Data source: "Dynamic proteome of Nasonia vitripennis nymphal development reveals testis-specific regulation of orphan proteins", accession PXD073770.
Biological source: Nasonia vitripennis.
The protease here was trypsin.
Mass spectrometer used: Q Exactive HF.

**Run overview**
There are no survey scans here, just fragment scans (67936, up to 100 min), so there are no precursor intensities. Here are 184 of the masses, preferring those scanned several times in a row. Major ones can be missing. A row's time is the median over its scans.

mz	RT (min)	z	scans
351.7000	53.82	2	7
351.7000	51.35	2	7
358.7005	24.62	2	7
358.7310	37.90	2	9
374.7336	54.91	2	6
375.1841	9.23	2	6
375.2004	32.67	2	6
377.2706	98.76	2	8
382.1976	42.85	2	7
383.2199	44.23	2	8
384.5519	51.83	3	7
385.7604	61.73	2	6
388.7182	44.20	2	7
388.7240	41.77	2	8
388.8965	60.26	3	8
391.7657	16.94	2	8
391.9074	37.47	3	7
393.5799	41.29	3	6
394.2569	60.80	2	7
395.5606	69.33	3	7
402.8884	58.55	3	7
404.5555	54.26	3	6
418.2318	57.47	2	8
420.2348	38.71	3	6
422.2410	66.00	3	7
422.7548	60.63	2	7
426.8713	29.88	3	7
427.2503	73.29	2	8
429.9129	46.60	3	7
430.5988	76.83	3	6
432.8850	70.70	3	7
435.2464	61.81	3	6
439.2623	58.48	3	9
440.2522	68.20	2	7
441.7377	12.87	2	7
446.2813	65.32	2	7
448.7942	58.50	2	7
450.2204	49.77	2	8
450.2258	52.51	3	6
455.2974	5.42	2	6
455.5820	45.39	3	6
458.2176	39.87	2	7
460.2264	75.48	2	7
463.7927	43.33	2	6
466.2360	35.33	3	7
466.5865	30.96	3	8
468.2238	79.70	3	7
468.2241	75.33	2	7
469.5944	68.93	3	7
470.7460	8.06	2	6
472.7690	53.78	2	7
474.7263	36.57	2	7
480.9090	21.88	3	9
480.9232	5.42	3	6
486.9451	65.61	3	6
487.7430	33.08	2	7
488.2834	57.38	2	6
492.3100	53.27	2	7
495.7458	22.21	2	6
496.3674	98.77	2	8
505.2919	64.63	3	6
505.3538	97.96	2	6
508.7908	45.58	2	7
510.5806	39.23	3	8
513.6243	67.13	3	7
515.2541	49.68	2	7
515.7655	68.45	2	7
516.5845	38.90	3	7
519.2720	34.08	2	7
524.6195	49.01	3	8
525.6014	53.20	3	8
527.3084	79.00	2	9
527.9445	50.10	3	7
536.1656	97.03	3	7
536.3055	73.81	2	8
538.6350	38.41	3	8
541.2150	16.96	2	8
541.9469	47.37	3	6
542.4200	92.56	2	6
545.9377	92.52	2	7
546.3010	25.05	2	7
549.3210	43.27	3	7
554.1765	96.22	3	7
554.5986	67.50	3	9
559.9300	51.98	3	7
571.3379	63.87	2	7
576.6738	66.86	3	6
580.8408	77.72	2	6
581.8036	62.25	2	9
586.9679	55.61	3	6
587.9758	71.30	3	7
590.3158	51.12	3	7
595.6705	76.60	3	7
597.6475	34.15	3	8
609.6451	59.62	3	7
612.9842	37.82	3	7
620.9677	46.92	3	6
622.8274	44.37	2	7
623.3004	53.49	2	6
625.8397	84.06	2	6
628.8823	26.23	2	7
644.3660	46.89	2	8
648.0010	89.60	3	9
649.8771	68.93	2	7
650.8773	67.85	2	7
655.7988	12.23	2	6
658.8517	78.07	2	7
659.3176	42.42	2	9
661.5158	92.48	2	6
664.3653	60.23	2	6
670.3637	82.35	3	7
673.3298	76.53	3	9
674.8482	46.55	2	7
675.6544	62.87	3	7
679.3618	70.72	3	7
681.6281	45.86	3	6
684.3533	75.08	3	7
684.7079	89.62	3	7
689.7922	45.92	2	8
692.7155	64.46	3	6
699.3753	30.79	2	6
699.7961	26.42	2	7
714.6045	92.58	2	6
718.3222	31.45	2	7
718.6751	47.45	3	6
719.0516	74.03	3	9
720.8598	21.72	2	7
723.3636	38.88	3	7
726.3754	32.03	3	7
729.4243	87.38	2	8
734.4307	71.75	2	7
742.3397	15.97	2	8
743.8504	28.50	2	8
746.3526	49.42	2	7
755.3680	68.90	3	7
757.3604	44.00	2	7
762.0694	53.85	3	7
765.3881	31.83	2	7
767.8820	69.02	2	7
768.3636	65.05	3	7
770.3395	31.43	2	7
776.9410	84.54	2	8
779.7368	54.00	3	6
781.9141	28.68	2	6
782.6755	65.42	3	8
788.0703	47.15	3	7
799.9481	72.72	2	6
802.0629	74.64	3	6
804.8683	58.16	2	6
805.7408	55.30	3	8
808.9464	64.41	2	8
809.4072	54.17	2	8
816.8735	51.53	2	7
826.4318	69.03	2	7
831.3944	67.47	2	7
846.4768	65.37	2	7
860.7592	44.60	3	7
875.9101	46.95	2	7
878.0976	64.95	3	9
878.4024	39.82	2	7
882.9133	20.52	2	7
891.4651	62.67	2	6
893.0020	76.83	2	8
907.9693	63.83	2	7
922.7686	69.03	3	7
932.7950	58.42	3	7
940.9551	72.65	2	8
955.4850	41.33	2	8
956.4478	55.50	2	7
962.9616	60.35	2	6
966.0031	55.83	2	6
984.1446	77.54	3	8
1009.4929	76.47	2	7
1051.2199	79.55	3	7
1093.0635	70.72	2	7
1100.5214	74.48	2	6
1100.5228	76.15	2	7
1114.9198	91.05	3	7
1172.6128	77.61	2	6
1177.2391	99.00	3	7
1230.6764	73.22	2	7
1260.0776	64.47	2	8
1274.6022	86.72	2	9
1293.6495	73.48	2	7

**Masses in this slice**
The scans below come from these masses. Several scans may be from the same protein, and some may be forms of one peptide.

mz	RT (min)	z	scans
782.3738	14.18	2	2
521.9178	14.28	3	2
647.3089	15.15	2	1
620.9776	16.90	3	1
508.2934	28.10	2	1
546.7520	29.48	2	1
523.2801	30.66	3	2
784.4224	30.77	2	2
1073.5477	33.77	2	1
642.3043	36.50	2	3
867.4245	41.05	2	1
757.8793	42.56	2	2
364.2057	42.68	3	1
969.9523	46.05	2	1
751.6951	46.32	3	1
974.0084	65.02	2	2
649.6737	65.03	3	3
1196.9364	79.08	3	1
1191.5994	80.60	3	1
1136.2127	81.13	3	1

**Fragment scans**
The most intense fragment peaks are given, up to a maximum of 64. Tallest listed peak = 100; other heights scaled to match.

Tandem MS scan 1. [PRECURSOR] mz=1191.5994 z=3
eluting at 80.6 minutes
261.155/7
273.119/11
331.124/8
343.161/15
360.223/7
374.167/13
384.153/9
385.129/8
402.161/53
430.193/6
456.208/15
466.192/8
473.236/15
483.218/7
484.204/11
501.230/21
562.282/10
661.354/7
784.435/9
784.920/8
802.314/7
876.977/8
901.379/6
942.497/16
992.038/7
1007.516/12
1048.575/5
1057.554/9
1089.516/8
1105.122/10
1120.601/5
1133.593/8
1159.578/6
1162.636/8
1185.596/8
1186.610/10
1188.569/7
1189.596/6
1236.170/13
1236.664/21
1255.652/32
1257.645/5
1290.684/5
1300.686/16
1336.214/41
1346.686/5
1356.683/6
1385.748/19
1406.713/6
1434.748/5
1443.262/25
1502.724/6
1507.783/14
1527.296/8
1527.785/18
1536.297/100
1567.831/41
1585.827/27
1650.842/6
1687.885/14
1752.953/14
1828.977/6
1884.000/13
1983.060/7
Peaks accounted for: 1536.297 = y29^2+ | 402.161 = b4 | 1567.831 = y15 | 1336.214 = y25^2+ | 1255.652 = y12 | 1585.827 = y30^2+ | 1443.262 = y27^2+ | 501.230 = b5 | 1236.664 = y23^2+ isotope | 1385.748 = y26^2+ | 1527.785 = y29-17^2+ | 1300.686 = y24^2+ | 942.497 = y18^2+ | 343.161 = int(NEV) | 473.236 = a5 | 1507.783 = y28^2+ | 1752.953 = y17 | 374.167 = a4 | 1884.000 = y18 | 1236.170 = y23^2+ | 484.204 = b5-17 | 273.119 = b3 | 1105.122 = y21^2+ | 562.282 = y5 | 1057.554 = y10 | 784.435 = y15^2+ | 384.153 = b4-18 | 331.124 = int(SNE) | 1162.636 = y22^2+ | 1185.596 = parent-17^3+ | 876.977 = y17^2+ | 1527.296 = y29-18^2+ | 385.129 = b4-17 | 483.218 = b5-18 | 802.314 = b8 | 261.155 = y2 | 992.038 = y19^2+ | 661.354 = y6 | 360.223 = y3 | 1983.060 = y19 | 901.379 = b9 | 430.193 = int(SNEV) | 1434.748 = y27-17^2+ | 1048.575 = y20^2+
Putative peptide: ASNEVGEDVAEFDLLVMGKPSKPTGPLEVSDVNK as its M+1 isotope (prob. 0.99)
From: non-specific serine/threonine protein kinase (A0A7M7T6N7)

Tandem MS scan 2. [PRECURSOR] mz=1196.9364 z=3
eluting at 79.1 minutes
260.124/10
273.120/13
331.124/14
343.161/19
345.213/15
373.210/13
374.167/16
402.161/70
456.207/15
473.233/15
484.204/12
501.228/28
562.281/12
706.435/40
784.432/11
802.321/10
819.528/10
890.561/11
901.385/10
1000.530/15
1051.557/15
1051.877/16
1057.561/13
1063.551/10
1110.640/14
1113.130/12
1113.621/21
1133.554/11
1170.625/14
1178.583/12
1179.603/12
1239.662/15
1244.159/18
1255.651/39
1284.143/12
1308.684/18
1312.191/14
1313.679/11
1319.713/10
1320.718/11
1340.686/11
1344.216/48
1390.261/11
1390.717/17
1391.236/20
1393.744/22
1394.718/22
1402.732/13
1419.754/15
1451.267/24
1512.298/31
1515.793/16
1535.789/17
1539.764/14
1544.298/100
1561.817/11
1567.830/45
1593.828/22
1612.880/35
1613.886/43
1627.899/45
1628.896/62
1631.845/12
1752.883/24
Peaks accounted for: 1544.298 = y29^2+ | 402.161 = b4 | 1344.216 = y25^2+ | 1567.830 = y15 | 1255.651 = y12 | 501.228 = b5 | 1451.267 = y27^2+ | 1393.744 = y26^2+ | 1593.828 = y30^2+ | 343.161 = int(NEV) | 1244.159 = y23^2+ | 1308.684 = y24^2+ | 1390.717 = b27-18^2+ | 1535.789 = y29-17^2+ | 374.167 = a4 | 1515.793 = y28^2+ | 1000.530 = y9 | 473.233 = a5 | 1170.625 = y22^2+ | 331.124 = int(SNE) | 1057.561 = y10 | 273.120 = b3 | 562.281 = y5 | 484.204 = b5-17 | 1113.130 = y21^2+ | 784.432 = y15^2+ | 1561.817 = y30-64^2+ | 802.321 = b8 | 901.385 = b9
Putative peptide: ASNEVGEDVAEFDLLVM[Oxidation]GKPSKPTGPLEVSDVNK as its M+1 isotope (prob. 0.90)
From: non-specific serine/threonine protein kinase (A0A7M7T6N7)

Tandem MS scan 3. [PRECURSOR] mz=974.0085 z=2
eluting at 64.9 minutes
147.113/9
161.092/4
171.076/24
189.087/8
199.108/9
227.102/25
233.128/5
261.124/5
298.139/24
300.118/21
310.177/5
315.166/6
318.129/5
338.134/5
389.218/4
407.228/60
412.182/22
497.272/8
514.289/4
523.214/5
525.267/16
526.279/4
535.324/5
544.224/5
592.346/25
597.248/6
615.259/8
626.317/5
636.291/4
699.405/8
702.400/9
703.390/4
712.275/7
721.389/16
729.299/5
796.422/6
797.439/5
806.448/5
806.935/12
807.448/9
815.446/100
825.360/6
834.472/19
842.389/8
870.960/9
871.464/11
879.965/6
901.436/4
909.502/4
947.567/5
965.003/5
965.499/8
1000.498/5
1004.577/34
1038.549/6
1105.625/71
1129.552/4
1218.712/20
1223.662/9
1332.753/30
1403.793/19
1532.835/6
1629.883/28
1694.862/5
Peaks accounted for: 815.446 = y15^2+ | 1105.625 = y10 | 407.228 = y3 | 1004.577 = y9 | 1332.753 = y12 | 1629.883 = y15 | 227.102 = int(EP) | 592.346 = y5 | 171.076 = b2-18 | 298.139 = int(PEA) | 412.182 = int(PEAN) | 300.118 = b3-18 | 1218.712 = y11 | 1403.793 = y13 | 834.472 = y7 | 525.267 = int(PEANI) | 721.389 = y6 | 806.935 = y15-17^2+ | 871.464 = y16-18^2+ isotope | 870.960 = y16-18^2+ | 702.400 = y13^2+ | 199.108 = int(EP-28) | 147.113 = y1 | 615.259 = b6 | 965.499 = parent-17^2+ | 189.087 = b2 | 842.389 = b8 | 712.275 = b7-17 | 879.965 = y16^2+ | 825.360 = b8-17 | 1532.835 = y14 | 597.248 = b6-18 | 315.166 = int(EGK) | 806.448 = y15-18^2+ | 318.129 = b3 | 965.003 = parent-18^2+ | 535.324 = y4 | 261.124 = int(PY) | 544.224 = b5 | 310.177 = y2 | 729.299 = b7 | 233.128 = int(PY-28) | 626.317 = int(PEANIT) | 161.092 = a2 | 389.218 = y3-18
Putative peptide: STEPEANITGLLEGKPYK (prob. 0.99)
From: non-specific serine/threonine protein kinase (A0A7M7T6N7)

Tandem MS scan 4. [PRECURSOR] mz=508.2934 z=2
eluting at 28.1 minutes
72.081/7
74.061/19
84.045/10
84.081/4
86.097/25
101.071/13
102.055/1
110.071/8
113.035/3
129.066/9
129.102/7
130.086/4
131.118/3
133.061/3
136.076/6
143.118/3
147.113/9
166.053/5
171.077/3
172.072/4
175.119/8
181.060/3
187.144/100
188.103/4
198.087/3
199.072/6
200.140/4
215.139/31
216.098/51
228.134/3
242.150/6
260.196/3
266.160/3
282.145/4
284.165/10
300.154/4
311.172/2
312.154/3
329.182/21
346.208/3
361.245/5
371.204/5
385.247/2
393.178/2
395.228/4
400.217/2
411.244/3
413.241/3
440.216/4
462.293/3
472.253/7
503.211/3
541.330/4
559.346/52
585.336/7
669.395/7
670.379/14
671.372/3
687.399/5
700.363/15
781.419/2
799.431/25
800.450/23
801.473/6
Peaks accounted for: 559.346 = y5 | 216.098 = b2 | 86.097 = immonium L/I | 329.182 = b3 | 74.061 = a1 | 670.379 = y6-17 | 101.071 = immonium Q | 84.045 = immonium Q-17 | 147.113 = y1 | 129.102 = y1-18 | 669.395 = y6-18 | 199.072 = b2-17 | 361.245 = y3 | 687.399 = y6 | 84.081 = immonium K-17 | 282.145 = int(PTT-18) | 188.103 = a2 | 130.086 = y1-17 | 300.154 = int(PTT) | 440.216 = b4-17 | 541.330 = y5-18 | 198.087 = b2-18 | 413.241 = int(PTTI) | 312.154 = b3-17 | 462.293 = y4 | 260.196 = y2 | 311.172 = b3-18
Putative peptide: TNLQPTTIK (prob. 0.99)
From: non-specific serine/threonine protein kinase (A0A7M7T6N7)
Probably co-isolated: TIVDITSHK, charge 2, m/z 507.29; its peaks: 215.139 = b2 | 371.204 = y3 | 472.253 = y4 | 585.336 = y5 | 700.363 = y6 | 799.431 = y7

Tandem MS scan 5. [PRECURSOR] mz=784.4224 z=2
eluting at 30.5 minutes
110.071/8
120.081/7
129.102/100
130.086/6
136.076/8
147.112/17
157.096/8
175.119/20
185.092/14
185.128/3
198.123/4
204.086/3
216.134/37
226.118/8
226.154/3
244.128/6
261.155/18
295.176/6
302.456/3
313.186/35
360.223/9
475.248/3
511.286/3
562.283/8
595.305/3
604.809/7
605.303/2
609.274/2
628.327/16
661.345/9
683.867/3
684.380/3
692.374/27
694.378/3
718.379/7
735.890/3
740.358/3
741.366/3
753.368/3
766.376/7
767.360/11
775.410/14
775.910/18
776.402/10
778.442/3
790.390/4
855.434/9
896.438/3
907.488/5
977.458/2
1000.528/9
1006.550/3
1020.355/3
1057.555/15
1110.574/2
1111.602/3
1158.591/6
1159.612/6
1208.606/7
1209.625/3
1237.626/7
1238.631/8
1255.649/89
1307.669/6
Peaks accounted for: 129.102 = y1-18 | 1255.649 = y12 | 216.134 = int(SK) | 313.186 = b3 | 692.374 = y13^2+ | 261.155 = y2 | 775.910 = parent-17^2+ | 147.112 = y1 | 628.327 = y12^2+ | 1057.555 = y10 | 775.410 = parent-18^2+ | 185.092 = b2 | 1000.528 = y9 | 360.223 = y3 | 661.345 = y6 | 1238.631 = y12-17 | 157.096 = a2 | 562.283 = y5 | 604.809 = b12^2+ | 1237.626 = y12-18 | 1208.606 = b12 | 1307.669 = b13 | 1158.591 = y11 | 244.128 = y2-17 | 130.086 = y1-17 | 295.176 = b3-18 | 907.488 = b9 | 198.123 = int(SK-18) | 790.390 = y7 | 735.890 = y14^2+ | 511.286 = b5 | 475.248 = y4 | 226.154 = int(KP) | 595.305 = int(PTGPLE) | 1006.550 = b10 | 683.867 = y13-17^2+ | 778.442 = b8
Putative peptide: PSKPTGPLEVSDVNK (prob. 0.99)
From: non-specific serine/threonine protein kinase (A0A7M7T6N7)

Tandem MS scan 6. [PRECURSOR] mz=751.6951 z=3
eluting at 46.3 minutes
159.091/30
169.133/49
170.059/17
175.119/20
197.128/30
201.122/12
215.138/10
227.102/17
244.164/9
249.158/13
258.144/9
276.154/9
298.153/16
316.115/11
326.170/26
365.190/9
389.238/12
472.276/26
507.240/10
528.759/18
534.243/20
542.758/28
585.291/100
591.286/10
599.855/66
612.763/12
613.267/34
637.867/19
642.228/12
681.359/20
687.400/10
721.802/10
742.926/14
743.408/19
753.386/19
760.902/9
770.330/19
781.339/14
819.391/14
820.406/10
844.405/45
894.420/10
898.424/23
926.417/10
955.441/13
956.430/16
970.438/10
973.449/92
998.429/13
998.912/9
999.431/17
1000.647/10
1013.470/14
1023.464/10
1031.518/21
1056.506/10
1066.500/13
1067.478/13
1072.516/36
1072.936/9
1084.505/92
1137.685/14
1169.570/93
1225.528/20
Peaks accounted for: 585.291 = y9^2+ | 1169.570 = y9 | 1084.505 = b10 | 973.449 = y7 | 169.133 = int(PV-28) | 844.405 = y6 | 1072.516 = y8 | 197.128 = int(PV) | 159.091 = immonium W | 542.758 = b10^2+ | 326.170 = int(PVE) | 681.359 = y5 | 534.243 = b10-17^2+ | 227.102 = int(PE) | 298.153 = b2-17 | 956.430 = b8 | 781.339 = int(PVEYYE) | 1013.470 = b9 | 955.441 = y7-18 | 1066.500 = b10-18 | 1067.478 = b10-17 | 389.238 = y3 | 1056.506 = a10 | 507.240 = b9^2+ | 591.286 = b11^2+ | 276.154 = y2 | 258.144 = y2-18
Putative peptide: WKKPEDDGGAPVEYYEIEK (prob. 0.99)
From: non-specific serine/threonine protein kinase (A0A7M7T6N7)

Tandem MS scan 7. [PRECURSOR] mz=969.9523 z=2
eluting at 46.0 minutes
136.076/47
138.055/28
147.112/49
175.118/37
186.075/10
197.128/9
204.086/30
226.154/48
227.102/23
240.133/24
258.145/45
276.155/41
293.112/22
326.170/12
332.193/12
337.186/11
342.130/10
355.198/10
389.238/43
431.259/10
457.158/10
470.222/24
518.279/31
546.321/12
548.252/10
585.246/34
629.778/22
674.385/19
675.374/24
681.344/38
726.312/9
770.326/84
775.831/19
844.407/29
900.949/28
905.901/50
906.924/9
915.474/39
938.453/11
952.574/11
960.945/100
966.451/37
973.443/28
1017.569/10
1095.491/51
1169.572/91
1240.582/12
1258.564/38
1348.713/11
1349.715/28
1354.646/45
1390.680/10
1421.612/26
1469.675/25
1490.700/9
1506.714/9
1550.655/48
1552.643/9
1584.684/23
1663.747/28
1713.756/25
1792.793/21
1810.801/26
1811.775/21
Relative to scan 6, the neutral mass is about 314.17 Da lighter. The peaks in common include scan 6's y2, y3, y5, y6, y7 and y9. Moved by the same mass: scan 6's b10 to 770.326 (b8 here).
Peaks accounted for: 960.945 = parent-18^2+ | 1169.572 = y9 | 770.326 = b8 | 1095.491 = b11 | 905.901 = y16^2+ | 147.112 = y1 | 226.154 = b2 | 1550.655 = b14 | 136.076 = immonium Y | 258.145 = y2-18 | 1354.646 = y12 | 389.238 = y3 | 276.155 = y2 | 681.344 = y5 | 1258.564 = b12 | 966.451 = b10 | 585.246 = b5 | 518.279 = y4 | 844.407 = y6 | 973.443 = y7 | 1663.747 = b15 | 1810.801 = y16 | 1421.612 = b13 | 1713.756 = y15 | 1469.675 = y13 | 470.222 = b4 | 227.102 = int(PE) | 1584.684 = y14 | 629.778 = b12^2+ | 293.112 = int(EY) | 1792.793 = b16 | 775.831 = b14^2+ | 326.170 = int(PVE) | 337.186 = b3-18 | 938.453 = a10 | 548.252 = b11^2+ | 457.158 = int(PEDD) | 342.130 = int(PED) | 355.198 = b3 | 197.128 = int(PV)
Putative peptide: KPEDDGGAPVEYYEIEK (prob. 0.99)
From: non-specific serine/threonine protein kinase (A0A7M7T6N7)

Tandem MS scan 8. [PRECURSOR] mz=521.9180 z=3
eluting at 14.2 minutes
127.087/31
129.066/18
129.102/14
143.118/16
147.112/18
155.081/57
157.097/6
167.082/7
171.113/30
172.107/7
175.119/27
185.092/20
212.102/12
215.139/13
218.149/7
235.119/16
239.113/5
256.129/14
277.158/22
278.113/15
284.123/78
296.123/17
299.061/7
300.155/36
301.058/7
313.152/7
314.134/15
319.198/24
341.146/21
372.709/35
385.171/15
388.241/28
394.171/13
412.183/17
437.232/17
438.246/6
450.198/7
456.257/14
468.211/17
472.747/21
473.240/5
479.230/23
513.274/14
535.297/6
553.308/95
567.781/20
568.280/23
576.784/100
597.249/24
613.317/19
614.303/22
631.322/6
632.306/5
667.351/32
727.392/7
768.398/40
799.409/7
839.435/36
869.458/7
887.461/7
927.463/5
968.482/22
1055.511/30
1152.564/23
Peaks accounted for: 576.784 = y11^2+ | 553.308 = y5 | 284.123 = int(PGE) | 155.081 = int(GP) | 768.398 = y7 | 839.435 = y8 | 667.351 = y6 | 127.087 = int(GP-28) | 1055.511 = y10 | 597.249 = int(PGEPSE) | 319.198 = y3 | 568.280 = y11-18^2+ isotope | 1152.564 = y11 | 479.230 = y14^3+ | 277.158 = y5^2+ | 968.482 = y9 | 341.146 = int(GPGE) | 567.781 = y11-18^2+ | 185.092 = int(PS) | 129.066 = b2 | 147.112 = y1 | 468.211 = int(PGEPS) | 412.183 = b5 | 296.123 = int(EPS-18) | 235.119 = int(PH) | 314.134 = int(EPS) | 385.171 = int(PSEA) | 129.102 = y1-18 | 456.257 = y4 | 394.171 = b5-18 | 212.102 = int(NP) | 218.149 = y2 | 313.152 = int(TNP) | 167.082 = int(PS-18) | 157.097 = int(PS-28) | 535.297 = y5-18 | 438.246 = y4-18 | 239.113 = int(HT) | 632.306 = y12-18^2+
Putative peptide: AGPGEPSEATNPHTAK (prob. 0.99)
From: non-specific serine/threonine protein kinase (A0A7M7T6N7)

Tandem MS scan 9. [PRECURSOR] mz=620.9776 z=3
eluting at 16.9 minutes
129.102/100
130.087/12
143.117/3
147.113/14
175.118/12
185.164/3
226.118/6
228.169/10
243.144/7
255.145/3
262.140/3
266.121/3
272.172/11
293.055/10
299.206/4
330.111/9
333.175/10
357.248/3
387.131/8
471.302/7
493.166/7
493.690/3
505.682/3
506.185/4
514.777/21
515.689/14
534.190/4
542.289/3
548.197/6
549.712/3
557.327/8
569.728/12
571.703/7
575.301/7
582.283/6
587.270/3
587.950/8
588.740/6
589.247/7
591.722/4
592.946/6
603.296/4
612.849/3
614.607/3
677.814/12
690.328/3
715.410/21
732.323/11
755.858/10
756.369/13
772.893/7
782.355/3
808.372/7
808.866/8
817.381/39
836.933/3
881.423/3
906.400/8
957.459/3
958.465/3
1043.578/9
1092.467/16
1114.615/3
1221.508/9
Peaks accounted for: 129.102 = y1-18 | 817.381 = y15^2+ | 1092.467 = y10 | 147.113 = y1 | 756.369 = b14-17^2+ | 130.087 = y1-17 | 732.323 = y13^2+ | 228.169 = b2 | 333.175 = y3 | 1221.508 = y11 | 587.950 = y16^3+ | 906.400 = y8 | 808.866 = y15-17^2+ | 808.372 = y15-18^2+ | 575.301 = y5 | 299.206 = b3 | 262.140 = y2 | 881.423 = y16^2+ | 690.328 = y6
Putative peptide: VKAVNKEGESEDLEADK (prob. 0.99)
From: non-specific serine/threonine protein kinase (A0A7M7T6N7)

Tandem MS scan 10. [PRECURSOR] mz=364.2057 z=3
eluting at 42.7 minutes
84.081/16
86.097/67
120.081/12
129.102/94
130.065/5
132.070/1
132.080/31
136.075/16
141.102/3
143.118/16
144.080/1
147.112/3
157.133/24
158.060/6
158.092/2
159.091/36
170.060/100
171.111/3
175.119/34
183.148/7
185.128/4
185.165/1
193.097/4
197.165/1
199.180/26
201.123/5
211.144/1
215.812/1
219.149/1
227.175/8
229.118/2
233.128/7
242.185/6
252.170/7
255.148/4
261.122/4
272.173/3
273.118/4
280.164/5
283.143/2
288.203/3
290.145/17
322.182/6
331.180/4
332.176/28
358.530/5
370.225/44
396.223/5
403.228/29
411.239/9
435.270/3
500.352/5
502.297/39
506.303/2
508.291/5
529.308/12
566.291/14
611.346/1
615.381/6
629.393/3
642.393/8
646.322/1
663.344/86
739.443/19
Peaks accounted for: 663.344 = y5 | 86.097 = immonium L/I | 159.091 = immonium W | 175.119 = y1 | 403.228 = y3 | 332.176 = y5^2+ | 290.145 = y2 | 136.075 = immonium Y | 84.081 = immonium K-17 | 566.291 = y4 | 411.239 = b3-17 | 396.223 = y6^2+ | 358.530 = parent-17^3+ | 508.291 = b4-17 | 273.118 = y2-17 | 272.173 = a2 | 158.092 = y1-17 | 646.322 = y5-17
Putative peptide: WLKPYIDR (prob. 0.99)
From: non-specific serine/threonine protein kinase (A0A7M7T6N7)

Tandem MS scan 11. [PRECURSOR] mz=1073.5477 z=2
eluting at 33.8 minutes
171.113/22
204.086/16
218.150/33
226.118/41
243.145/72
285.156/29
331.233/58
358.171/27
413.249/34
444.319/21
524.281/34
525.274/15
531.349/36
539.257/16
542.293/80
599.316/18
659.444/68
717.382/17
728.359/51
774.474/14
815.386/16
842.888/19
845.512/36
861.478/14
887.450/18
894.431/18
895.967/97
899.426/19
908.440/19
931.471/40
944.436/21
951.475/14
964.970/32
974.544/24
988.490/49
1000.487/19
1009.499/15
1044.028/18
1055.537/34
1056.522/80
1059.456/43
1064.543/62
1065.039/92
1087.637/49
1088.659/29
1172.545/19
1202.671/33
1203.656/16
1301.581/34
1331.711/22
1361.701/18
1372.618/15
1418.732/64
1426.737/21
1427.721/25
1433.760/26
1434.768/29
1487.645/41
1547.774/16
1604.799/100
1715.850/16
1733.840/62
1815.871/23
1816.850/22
Peaks accounted for: 1604.799 = y15 | 1065.039 = parent-17^2+ | 542.293 = b5 | 243.145 = int(NK) | 659.444 = y6 | 1418.732 = y13 | 1733.840 = y16 | 1064.543 = parent-18^2+ | 331.233 = y3 | 728.359 = b7 | 988.490 = y18^2+ | 1087.637 = y10 | 1059.456 = b10 | 1487.645 = b14 | 931.471 = y17^2+ | 845.512 = y8 | 531.349 = y5 | 413.249 = b4 | 1301.581 = b12 | 524.281 = b5-18 | 218.150 = y2 | 1202.671 = y11 | 964.970 = b18^2+ | 285.156 = b3 | 974.544 = y9 | 1815.871 = b17 | 171.113 = b2 | 1331.711 = y12 | 444.319 = y4 | 944.436 = b9 | 899.426 = b17-18^2+ | 1000.487 = b19^2+ | 1172.545 = b11 | 842.888 = b16-18^2+ | 908.440 = b17^2+ | 599.316 = b6 | 1547.774 = y14 | 1715.850 = y16-18 | 815.386 = b8 | 525.274 = b5-17 | 1372.618 = b13 | 774.474 = y7
Putative peptide: AVNKEGESEDLEADKSIIAK (prob. 0.99)
From: non-specific serine/threonine protein kinase (A0A7M7T6N7)

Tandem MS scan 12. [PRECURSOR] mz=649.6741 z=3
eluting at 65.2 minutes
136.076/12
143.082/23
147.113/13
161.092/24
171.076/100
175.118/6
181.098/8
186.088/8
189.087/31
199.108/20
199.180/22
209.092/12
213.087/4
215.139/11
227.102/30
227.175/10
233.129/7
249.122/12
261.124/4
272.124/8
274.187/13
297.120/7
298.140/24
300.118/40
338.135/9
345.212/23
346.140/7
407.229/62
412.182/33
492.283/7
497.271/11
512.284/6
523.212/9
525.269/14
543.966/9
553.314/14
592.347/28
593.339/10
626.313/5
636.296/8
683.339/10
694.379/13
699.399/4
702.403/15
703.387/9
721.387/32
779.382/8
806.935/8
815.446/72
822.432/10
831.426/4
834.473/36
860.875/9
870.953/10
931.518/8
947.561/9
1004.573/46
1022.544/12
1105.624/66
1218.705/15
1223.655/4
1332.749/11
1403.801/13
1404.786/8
The same neutral mass as scan 3, in a different charge state and at about the same time. Recurring here: scan 3's y7, y9, y10, y11, y12, y13, y13^2+ and y15^2+.
Peaks accounted for: 171.076 = b2-18 | 815.446 = y15^2+ | 1105.624 = y10 | 407.229 = y3 | 1004.573 = y9 | 300.118 = b3-18 | 834.473 = y7 | 412.182 = int(PEAN) | 721.387 = y6 | 189.087 = b2 | 227.102 = int(EP) | 592.347 = y5 | 161.092 = a2 | 298.140 = int(PEA) | 199.180 = int(LL-28) | 199.108 = int(EP-28) | 702.403 = y13^2+ | 1218.705 = y11 | 553.314 = y10^2+ | 525.269 = int(PEANI) | 1403.801 = y13 | 147.113 = y1 | 136.076 = immonium Y | 209.092 = int(EP-18) | 215.139 = int(IT) | 1332.749 = y12 | 870.953 = y16-18^2+ | 227.175 = int(LL) | 947.561 = y8 | 543.966 = y15^3+ | 806.935 = y15-17^2+ | 186.088 = int(AN) | 233.129 = int(PY-28) | 626.313 = int(PEANIT) | 261.124 = int(PY)
Putative peptide: STEPEANITGLLEGKPYK (prob. 0.99)
From: non-specific serine/threonine protein kinase (A0A7M7T6N7)

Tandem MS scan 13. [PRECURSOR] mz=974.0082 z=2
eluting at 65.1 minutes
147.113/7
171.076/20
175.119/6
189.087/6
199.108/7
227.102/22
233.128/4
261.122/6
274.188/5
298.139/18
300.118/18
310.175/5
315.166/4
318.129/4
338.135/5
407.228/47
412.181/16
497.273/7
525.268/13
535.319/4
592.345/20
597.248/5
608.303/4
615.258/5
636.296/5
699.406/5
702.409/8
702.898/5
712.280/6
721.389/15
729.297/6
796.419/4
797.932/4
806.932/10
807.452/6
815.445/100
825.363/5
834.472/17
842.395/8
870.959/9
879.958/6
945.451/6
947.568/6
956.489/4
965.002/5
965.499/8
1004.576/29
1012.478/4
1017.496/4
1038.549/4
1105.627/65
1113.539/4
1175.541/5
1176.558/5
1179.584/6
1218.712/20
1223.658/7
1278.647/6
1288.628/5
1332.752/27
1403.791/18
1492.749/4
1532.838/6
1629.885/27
Same precursor as scan 3 and at about the same time. The peaks in common include that scan's y10, y11, y12, y13, y14, y15, y15^2+ and y16^2+.
Peaks accounted for: 815.445 = y15^2+ | 1105.627 = y10 | 407.228 = y3 | 1004.576 = y9 | 1629.885 = y15 | 1332.752 = y12 | 227.102 = int(EP) | 592.345 = y5 | 1218.712 = y11 | 171.076 = b2-18 | 1403.791 = y13 | 298.139 = int(PEA) | 300.118 = b3-18 | 834.472 = y7 | 412.181 = int(PEAN) | 721.389 = y6 | 525.268 = int(PEANI) | 806.932 = y15-17^2+ | 870.959 = y16-18^2+ | 965.499 = parent-17^2+ | 842.395 = b8 | 199.108 = int(EP-28) | 147.113 = y1 | 189.087 = b2 | 712.280 = b7-17 | 879.958 = y16^2+ | 261.122 = int(PY) | 729.297 = b7 | 1532.838 = y14 | 947.568 = y8 | 615.258 = b6 | 597.248 = b6-18 | 825.363 = b8-17 | 965.002 = parent-18^2+ | 310.175 = y2 | 315.166 = int(EGK) | 318.129 = b3 | 1113.539 = b11 | 233.128 = int(PY-28) | 535.319 = y4
Putative peptide: STEPEANITGLLEGKPYK (prob. 0.99)
From: non-specific serine/threonine protein kinase (A0A7M7T6N7)

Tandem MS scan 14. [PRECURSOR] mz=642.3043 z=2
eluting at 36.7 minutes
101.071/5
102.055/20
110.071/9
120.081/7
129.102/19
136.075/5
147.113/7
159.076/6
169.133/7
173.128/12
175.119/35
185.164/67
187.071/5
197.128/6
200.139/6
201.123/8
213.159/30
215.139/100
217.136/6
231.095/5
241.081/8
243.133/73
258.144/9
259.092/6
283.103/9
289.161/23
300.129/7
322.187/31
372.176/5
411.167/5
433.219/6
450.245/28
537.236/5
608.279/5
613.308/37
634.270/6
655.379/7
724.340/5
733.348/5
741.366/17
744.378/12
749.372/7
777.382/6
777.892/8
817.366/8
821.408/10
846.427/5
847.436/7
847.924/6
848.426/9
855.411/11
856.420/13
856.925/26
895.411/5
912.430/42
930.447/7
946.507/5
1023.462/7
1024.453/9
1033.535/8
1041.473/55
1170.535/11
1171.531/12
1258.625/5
Peaks accounted for: 215.139 = a2 | 243.133 = b2 | 1041.473 = y8 | 912.430 = y7 | 613.308 = y4 | 175.119 = y1 | 322.187 = y2 | 450.245 = y3 | 102.055 = immonium E | 741.366 = y5 | 855.411 = y6 | 1024.453 = y8-17 | 241.081 = int(EE-18) | 120.081 = immonium F | 1023.462 = y8-18 | 300.129 = int(GNQ) | 259.092 = int(EE) | 159.076 = int(EG-28) | 433.219 = y3-17 | 724.340 = y5-17 | 136.075 = immonium Y | 101.071 = immonium Q | 372.176 = b3 | 187.071 = int(EG) | 231.095 = int(EE-28) | 895.411 = y7-17
Putative peptide: LEEGNQYQFR (prob. 0.99)
From: non-specific serine/threonine protein kinase (A0A7M7T6N7)

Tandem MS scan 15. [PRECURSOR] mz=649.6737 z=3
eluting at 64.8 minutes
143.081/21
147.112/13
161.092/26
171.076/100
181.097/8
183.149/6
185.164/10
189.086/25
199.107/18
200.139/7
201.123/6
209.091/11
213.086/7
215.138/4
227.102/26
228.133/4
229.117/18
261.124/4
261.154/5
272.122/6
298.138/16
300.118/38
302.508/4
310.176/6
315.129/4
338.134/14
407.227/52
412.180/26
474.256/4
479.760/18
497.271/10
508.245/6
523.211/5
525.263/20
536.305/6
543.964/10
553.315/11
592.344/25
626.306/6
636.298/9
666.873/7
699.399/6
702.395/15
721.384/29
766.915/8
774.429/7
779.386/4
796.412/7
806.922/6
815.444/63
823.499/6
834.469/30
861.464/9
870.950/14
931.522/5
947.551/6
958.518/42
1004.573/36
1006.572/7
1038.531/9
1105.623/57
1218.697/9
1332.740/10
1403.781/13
Same precursor as scan 12 and at about the same time. Shared peaks include that scan's y10, y10^2+, y11, y12, y13, y13^2+, y15^2+ and y15^3+.
Peaks accounted for: 171.076 = b2-18 | 815.444 = y15^2+ | 1105.623 = y10 | 407.227 = y3 | 300.118 = b3-18 | 1004.573 = y9 | 834.469 = y7 | 721.384 = y6 | 161.092 = a2 | 227.102 = int(EP) | 412.180 = int(PEAN) | 592.344 = y5 | 189.086 = b2 | 525.263 = int(PEANI) | 199.107 = int(EP-28) | 298.138 = int(PEA) | 702.395 = y13^2+ | 870.950 = y16-18^2+ | 1403.781 = y13 | 147.112 = y1 | 553.315 = y10^2+ | 209.091 = int(EP-18) | 543.964 = y15^3+ | 1332.740 = y12 | 1218.697 = y11 | 766.915 = y14^2+ | 666.873 = y12^2+ | 200.139 = int(NI-28) | 806.922 = y15-17^2+ | 947.551 = y8 | 310.176 = y2 | 261.124 = int(PY) | 215.138 = int(IT) | 228.133 = int(NI) | 315.129 = int(EAN)
Putative peptide: STEPEANITGLLEGKPYK (prob. 0.99)
From: non-specific serine/threonine protein kinase (A0A7M7T6N7)

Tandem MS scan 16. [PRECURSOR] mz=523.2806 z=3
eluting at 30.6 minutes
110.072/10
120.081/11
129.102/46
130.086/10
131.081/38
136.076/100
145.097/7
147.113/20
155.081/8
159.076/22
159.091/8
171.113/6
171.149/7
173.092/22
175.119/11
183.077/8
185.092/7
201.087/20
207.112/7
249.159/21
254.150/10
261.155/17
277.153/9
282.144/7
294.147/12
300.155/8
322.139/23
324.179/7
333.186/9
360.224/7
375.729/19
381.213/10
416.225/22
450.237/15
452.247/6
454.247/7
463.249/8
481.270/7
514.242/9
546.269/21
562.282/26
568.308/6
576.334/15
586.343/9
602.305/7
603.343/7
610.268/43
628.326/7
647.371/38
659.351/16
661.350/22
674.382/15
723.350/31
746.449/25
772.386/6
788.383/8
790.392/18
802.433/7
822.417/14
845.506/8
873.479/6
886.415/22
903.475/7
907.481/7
The same neutral mass as scan 5, at another charge and at about the same time. Shared peaks include scan 5's b9, y1, y2, y3, y5, y6, y7 and y12^2+.
Peaks accounted for: 129.102 = y1-18 | 131.081 = y2^2+ | 562.282 = y5 | 661.350 = y6 | 147.113 = y1 | 790.392 = y7 | 261.155 = y2 | 381.213 = b8-17^2+ | 130.086 = y1-17 | 333.186 = b7^2+ | 360.224 = y3 | 454.247 = b9^2+ | 907.481 = b9 | 185.092 = b2 | 324.179 = b7-18^2+ | 628.326 = y12^2+ | 903.475 = y8 | 772.386 = y7-18 | 568.308 = b6 | 452.247 = y8^2+
Putative peptide: PSKPTGPLEVSDVNK (prob. 0.99)
From: non-specific serine/threonine protein kinase (A0A7M7T6N7)

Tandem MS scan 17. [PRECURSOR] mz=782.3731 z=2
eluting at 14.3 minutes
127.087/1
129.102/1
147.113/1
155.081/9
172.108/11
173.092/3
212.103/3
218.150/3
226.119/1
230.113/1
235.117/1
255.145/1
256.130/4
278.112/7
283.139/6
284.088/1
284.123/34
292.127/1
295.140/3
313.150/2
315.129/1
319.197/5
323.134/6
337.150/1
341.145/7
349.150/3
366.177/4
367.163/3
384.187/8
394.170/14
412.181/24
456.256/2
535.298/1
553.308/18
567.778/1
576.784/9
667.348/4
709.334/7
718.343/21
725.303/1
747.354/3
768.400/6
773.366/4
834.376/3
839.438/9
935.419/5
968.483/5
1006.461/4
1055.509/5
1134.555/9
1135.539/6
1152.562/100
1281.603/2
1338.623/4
Same neutral mass as scan 8, in a different charge state and at about the same time. The peaks in common include scan 8's y5, y6, y7, y8, y9, y10, y11 and y11^2+.
Peaks accounted for: 1152.562 = y11 | 284.123 = int(PGE) | 412.181 = b5 | 718.343 = y14^2+ | 553.308 = y5 | 394.170 = b5-18 | 155.081 = int(GP) | 576.784 = y11^2+ | 839.438 = y8 | 1134.555 = y11-18 | 384.187 = a5 | 341.145 = int(GPGE) | 768.400 = y7 | 283.139 = b4 | 1135.539 = y11-17 | 1055.509 = y10 | 319.197 = y3 | 968.483 = y9 | 667.348 = y6 | 1338.623 = y13 | 773.366 = parent-18^2+ | 295.140 = int(TNP-18) | 173.092 = int(AT) | 212.103 = int(NP) | 218.150 = y2 | 1281.603 = y12 | 456.256 = y4 | 313.150 = int(TNP) | 255.145 = a4 | 535.298 = y5-18 | 127.087 = int(GP-28) | 147.113 = y1 | 129.102 = y1-18 | 725.303 = b8 | 567.778 = y11-18^2+ | 235.117 = int(PH) | 226.119 = b3
Putative peptide: AGPGEPSEATNPHTAK (prob. 0.99)
From: non-specific serine/threonine protein kinase (A0A7M7T6N7)

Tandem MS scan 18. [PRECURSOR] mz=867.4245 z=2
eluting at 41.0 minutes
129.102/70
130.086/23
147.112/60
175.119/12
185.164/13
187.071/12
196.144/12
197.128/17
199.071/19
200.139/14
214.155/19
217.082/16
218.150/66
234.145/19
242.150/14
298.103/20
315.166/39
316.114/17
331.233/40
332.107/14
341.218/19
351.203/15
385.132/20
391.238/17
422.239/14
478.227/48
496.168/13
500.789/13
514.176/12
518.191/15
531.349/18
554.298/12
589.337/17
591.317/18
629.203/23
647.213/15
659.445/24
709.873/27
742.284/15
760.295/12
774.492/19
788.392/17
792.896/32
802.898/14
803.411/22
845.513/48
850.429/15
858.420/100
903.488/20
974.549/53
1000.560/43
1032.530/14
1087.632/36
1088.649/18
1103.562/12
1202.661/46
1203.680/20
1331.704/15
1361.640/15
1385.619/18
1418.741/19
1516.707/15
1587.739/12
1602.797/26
Relative to scan 11, this peptide measures about 412.25 Da lighter. The peaks in common include that scan's y5, y6, y8, y9, y10, y11, y12 and y13. Shifted by that mass: that scan's b6 to 187.071 (b2 here), b7 to 316.114 (b3 here), b10 to 647.213 (b6 here), b11 to 760.295 (b7 here).
Peaks accounted for: 858.420 = parent-18^2+ | 129.102 = y1-18 | 218.150 = y2 | 147.112 = y1 | 974.549 = y9 | 845.513 = y8 | 1202.661 = y11 | 331.233 = y3 | 315.166 = int(ADK) | 1087.632 = y10 | 709.873 = y13^2+ | 659.445 = y6 | 130.086 = y1-17 | 629.203 = b6-18 | 298.103 = b3-18 | 385.132 = b4-18 | 1418.741 = y13 | 199.071 = int(ES-18) | 1385.619 = b13-18 | 531.349 = y5 | 316.114 = b3 | 217.082 = int(ES) | 1331.704 = y12 | 647.213 = b6 | 1516.707 = b14 | 742.284 = b7-18 | 200.139 = y2-18 | 802.898 = y15^2+ | 332.107 = int(SED) | 514.176 = b5-18 | 760.295 = b7 | 187.071 = b2 | 1587.739 = b15
Putative peptide: EGESEDLEADKSIIAK (prob. 0.99)
From: non-specific serine/threonine protein kinase (A0A7M7T6N7)

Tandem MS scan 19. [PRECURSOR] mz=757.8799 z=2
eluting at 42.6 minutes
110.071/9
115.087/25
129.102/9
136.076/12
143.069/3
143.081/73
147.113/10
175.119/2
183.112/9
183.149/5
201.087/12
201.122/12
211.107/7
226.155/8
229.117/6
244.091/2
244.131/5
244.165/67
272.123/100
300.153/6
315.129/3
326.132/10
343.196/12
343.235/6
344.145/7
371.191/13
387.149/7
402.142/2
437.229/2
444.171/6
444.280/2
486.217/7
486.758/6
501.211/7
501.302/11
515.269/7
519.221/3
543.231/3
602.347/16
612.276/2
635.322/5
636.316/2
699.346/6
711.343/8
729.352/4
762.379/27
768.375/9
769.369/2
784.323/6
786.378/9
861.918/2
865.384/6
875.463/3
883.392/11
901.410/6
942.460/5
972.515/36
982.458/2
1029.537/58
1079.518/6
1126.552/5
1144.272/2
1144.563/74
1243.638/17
Peaks accounted for: 272.123 = b3 | 1144.563 = y11 | 143.081 = b2 | 244.165 = y2 | 1029.537 = y10 | 972.515 = y9 | 762.379 = y7 | 115.087 = a2 | 1243.638 = y12 | 602.347 = y6 | 371.191 = b4 | 201.122 = int(TV) | 201.087 = int(AE) | 343.196 = a4 | 501.302 = y5 | 326.132 = int(EVD-18) | 147.113 = y1 | 183.112 = int(TV-18) | 129.102 = y1-18 | 226.155 = y2-18 | 486.217 = b5 | 344.145 = int(EVD) | 211.107 = int(EV-18) | 515.269 = y10^2+ | 229.117 = int(EV) | 300.153 = int(AEV) | 486.758 = y9^2+ | 343.235 = y3 | 244.131 = a3 | 1126.552 = y11-18 | 875.463 = y8 | 444.280 = y4
Putative peptide: AAEVDGPIC[Carbamidomethyl]TGTVPK (prob. 0.99)
From: non-specific serine/threonine protein kinase (A0A7M7T6N7)

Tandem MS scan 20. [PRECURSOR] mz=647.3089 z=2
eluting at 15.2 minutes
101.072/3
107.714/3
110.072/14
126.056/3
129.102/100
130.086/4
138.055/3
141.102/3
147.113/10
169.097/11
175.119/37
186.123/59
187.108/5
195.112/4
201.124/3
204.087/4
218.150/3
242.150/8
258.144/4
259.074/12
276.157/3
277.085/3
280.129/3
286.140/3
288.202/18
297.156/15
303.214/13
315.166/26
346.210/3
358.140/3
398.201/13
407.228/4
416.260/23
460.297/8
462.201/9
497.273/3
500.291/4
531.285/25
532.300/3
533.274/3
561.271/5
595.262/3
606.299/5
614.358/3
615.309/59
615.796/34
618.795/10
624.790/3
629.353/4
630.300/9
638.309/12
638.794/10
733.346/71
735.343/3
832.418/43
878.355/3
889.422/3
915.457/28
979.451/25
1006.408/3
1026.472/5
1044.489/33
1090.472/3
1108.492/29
Peaks accounted for: 733.346 = y6 | 615.309 = parent-64^2+ | 186.123 = b2 | 832.418 = y7 | 175.119 = y1 | 1044.489 = y9-64 | 1108.492 = y9 | 915.457 = y8-64 | 315.166 = b3 | 531.285 = y4 | 979.451 = y8 | 416.260 = y3 | 288.202 = y2 | 297.156 = b3-18 | 398.201 = b4-64 | 259.074 = int(EM[Oxidation]-18) | 638.309 = parent-18^2+ | 169.097 = b2-17 | 638.794 = parent-17^2+ | 618.795 = y10^2+ | 462.201 = b4 | 242.150 = int(QI) | 561.271 = b5 | 187.108 = int(VS) | 258.144 = int(KE) | 533.274 = a5 | 101.072 = immonium Q | 878.355 = b8 | 497.273 = b5-64 | 277.085 = int(EM[Oxidation]) | 1006.408 = b9 | 1090.472 = y9-18
Putative peptide: GKEM[Oxidation]VSDDQIR (prob. 0.99)
From: non-specific serine/threonine protein kinase (A0A7M7T6N7)

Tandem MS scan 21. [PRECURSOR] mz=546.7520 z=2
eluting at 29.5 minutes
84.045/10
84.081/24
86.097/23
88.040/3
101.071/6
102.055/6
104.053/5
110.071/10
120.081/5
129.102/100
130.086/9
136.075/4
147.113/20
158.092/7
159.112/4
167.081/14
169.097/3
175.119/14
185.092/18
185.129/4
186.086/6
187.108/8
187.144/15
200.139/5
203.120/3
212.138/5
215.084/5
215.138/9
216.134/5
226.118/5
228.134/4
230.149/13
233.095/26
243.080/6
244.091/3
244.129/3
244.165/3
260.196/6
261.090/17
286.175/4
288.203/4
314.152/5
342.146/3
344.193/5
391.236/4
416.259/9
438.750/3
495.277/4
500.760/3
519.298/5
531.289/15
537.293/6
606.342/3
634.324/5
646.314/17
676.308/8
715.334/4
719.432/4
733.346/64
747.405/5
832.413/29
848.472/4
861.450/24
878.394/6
Relative to scan 20, this peptide measures about 201.11 Da lighter. Recurring here: scan 20's y1, y2, y3, y4, y6 and y7. Shifted by that mass: scan 20's b4 to 261.090 (b2 here).
Peaks accounted for: 733.346 = y6 | 832.413 = y7 | 233.095 = a2 | 86.097 = immonium L/I | 261.090 = b2 | 646.314 = y5 | 531.289 = y4 | 175.119 = y1 | 84.045 = immonium E-18 | 416.259 = y3 | 158.092 = y1-17 | 101.071 = immonium Q | 243.080 = b2-18 | 102.055 = a1 | 104.053 = immonium M | 715.334 = y6-18 | 288.203 = y2 | 342.146 = b3-18 | 88.040 = immonium D
Putative peptide: EMVSDDQIR (prob. 0.99)
From: non-specific serine/threonine protein kinase (A0A7M7T6N7)
Probably co-isolated: TKNLDQMLK, charge 2, m/z 545.80; its peaks: 147.113 = y1 | 230.149 = b2 | 260.196 = y2 | 344.193 = b3 | 391.236 = y3 | 519.298 = y4 | 634.324 = y5 | 747.405 = y6 | 861.450 = y7

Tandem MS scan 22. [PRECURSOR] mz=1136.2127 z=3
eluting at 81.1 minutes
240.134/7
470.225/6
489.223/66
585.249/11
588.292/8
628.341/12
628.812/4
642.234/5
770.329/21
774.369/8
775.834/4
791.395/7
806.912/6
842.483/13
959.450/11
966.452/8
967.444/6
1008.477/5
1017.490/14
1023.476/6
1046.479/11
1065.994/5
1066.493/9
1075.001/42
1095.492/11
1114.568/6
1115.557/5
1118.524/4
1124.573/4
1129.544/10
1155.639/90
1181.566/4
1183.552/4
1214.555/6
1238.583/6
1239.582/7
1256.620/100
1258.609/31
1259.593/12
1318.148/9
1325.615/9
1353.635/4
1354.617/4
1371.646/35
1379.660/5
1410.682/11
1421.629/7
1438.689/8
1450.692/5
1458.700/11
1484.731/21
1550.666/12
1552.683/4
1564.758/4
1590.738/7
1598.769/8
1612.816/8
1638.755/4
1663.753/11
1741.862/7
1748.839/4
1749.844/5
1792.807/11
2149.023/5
Peaks accounted for: 1256.620 = y11 | 489.223 = y4 | 1075.001 = b19^2+ | 1371.646 = y12 | 770.329 = b8 | 1484.731 = y13 | 1017.490 = b18^2+ | 1550.666 = b14 | 1792.807 = b16 | 1046.479 = y9 | 585.249 = b5 | 1095.492 = b11 | 1663.753 = b15 | 1410.682 = y25^2+ | 959.450 = y8 | 1458.700 = b26^2+ | 1129.544 = parent-18^3+ | 1318.148 = y22^2+ | 1066.493 = b19-17^2+ | 774.369 = y6 | 588.292 = y5 | 1612.816 = y14 | 966.452 = b10 | 1741.862 = y15 | 1421.629 = b13 | 1239.582 = y11-17 | 470.225 = b4 | 806.912 = y14^2+ | 1065.994 = b19-18^2+ | 1008.477 = b18-18^2+ | 1638.755 = y29^2+ | 775.834 = b14^2+ | 1354.617 = y12-17 | 628.812 = y11^2+ | 1353.635 = y12-18
Putative peptide: KPEDDGGAPVEYYEIEKLDPLSGQWVPC[Carbamidomethyl]GR as its M+2 isotope (prob. 0.99)
From: non-specific serine/threonine protein kinase (A0A7M7T6N7)

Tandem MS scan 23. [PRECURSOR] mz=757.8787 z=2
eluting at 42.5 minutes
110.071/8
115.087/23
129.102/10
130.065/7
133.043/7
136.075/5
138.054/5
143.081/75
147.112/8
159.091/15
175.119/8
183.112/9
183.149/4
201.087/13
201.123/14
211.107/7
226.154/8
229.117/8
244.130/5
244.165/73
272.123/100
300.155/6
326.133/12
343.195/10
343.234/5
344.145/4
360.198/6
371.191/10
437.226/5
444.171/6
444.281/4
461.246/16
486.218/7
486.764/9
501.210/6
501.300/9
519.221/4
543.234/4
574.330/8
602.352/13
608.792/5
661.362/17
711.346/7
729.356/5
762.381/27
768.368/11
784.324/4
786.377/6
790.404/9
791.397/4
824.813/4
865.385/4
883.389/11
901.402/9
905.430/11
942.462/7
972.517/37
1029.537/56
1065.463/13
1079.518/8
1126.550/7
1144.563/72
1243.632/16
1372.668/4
Same precursor as scan 19 and at about the same time. Shared peaks include scan 19's y5, y6, y7, y9, y9^2+, y10, y11 and y12.
Peaks accounted for: 272.123 = b3 | 143.081 = b2 | 244.165 = y2 | 1144.563 = y11 | 1029.537 = y10 | 972.517 = y9 | 762.381 = y7 | 115.087 = a2 | 1243.632 = y12 | 201.123 = int(TV) | 602.352 = y6 | 201.087 = int(AE) | 326.133 = int(EVD-18) | 371.191 = b4 | 129.102 = y1-18 | 343.195 = a4 | 183.112 = int(TV-18) | 486.764 = y9^2+ | 501.300 = y5 | 229.117 = int(EV) | 147.112 = y1 | 226.154 = y2-18 | 1126.550 = y11-18 | 133.043 = immonium C(cam) | 211.107 = int(EV-18) | 486.218 = b5 | 300.155 = int(AEV) | 343.234 = y3 | 244.130 = a3 | 344.145 = int(EVD) | 543.234 = b6 | 1372.668 = y13 | 444.281 = y4
Putative peptide: AAEVDGPIC[Carbamidomethyl]TGTVPK (prob. 0.99)
From: non-specific serine/threonine protein kinase (A0A7M7T6N7)

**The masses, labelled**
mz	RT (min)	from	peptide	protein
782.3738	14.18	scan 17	AGPGEPSEATNPHTAK	non-specific serine/threonine protein kinase (A0A7M7T6N7)
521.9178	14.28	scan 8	AGPGEPSEATNPHTAK	non-specific serine/threonine protein kinase (A0A7M7T6N7)
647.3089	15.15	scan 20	GKEM[Oxidation]VSDDQIR	non-specific serine/threonine protein kinase (A0A7M7T6N7)
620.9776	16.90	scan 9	VKAVNKEGESEDLEADK	non-specific serine/threonine protein kinase (A0A7M7T6N7)
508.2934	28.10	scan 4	TNLQPTTIK	non-specific serine/threonine protein kinase (A0A7M7T6N7)
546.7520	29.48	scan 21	EMVSDDQIR	non-specific serine/threonine protein kinase (A0A7M7T6N7)
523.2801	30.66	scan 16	PSKPTGPLEVSDVNK	non-specific serine/threonine protein kinase (A0A7M7T6N7)
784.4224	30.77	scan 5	PSKPTGPLEVSDVNK	non-specific serine/threonine protein kinase (A0A7M7T6N7)
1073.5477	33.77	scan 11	AVNKEGESEDLEADKSIIAK	non-specific serine/threonine protein kinase (A0A7M7T6N7)
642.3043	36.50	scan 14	LEEGNQYQFR	non-specific serine/threonine protein kinase (A0A7M7T6N7)
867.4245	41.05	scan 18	EGESEDLEADKSIIAK	non-specific serine/threonine protein kinase (A0A7M7T6N7)
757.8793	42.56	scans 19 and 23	AAEVDGPIC[Carbamidomethyl]TGTVPK	non-specific serine/threonine protein kinase (A0A7M7T6N7)
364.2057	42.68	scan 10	WLKPYIDR	non-specific serine/threonine protein kinase (A0A7M7T6N7)
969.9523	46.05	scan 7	KPEDDGGAPVEYYEIEK	non-specific serine/threonine protein kinase (A0A7M7T6N7)
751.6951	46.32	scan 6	WKKPEDDGGAPVEYYEIEK	non-specific serine/threonine protein kinase (A0A7M7T6N7)
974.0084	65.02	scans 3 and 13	STEPEANITGLLEGKPYK	non-specific serine/threonine protein kinase (A0A7M7T6N7)
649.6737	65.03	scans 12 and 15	STEPEANITGLLEGKPYK	non-specific serine/threonine protein kinase (A0A7M7T6N7)
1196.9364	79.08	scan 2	ASNEVGEDVAEFDLLVM[Oxidation]GKPSKPTGPLEVSDVNK as its M+1 isotope	non-specific serine/threonine protein kinase (A0A7M7T6N7)
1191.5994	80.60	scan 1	ASNEVGEDVAEFDLLVMGKPSKPTGPLEVSDVNK as its M+1 isotope	non-specific serine/threonine protein kinase (A0A7M7T6N7)
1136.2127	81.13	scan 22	KPEDDGGAPVEYYEIEKLDPLSGQWVPC[Carbamidomethyl]GR as its M+2 isotope	non-specific serine/threonine protein kinase (A0A7M7T6N7)

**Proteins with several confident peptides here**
- Scans 1, 2, 3, 4, 5, 6, 7, 8, 9, 10, 11, 12, 13, 14, 15, 16, 17, 18, 19, 20, 21, 22 and 23: 16 peptides of non-specific serine/threonine protein kinase (A0A7M7T6N7). These scans cover residues 3902-3926, 3933-3948, 3951-3967, 3992-4002, 4029-4062, 4069-4118 and 4121-4142 of its 9453 residues.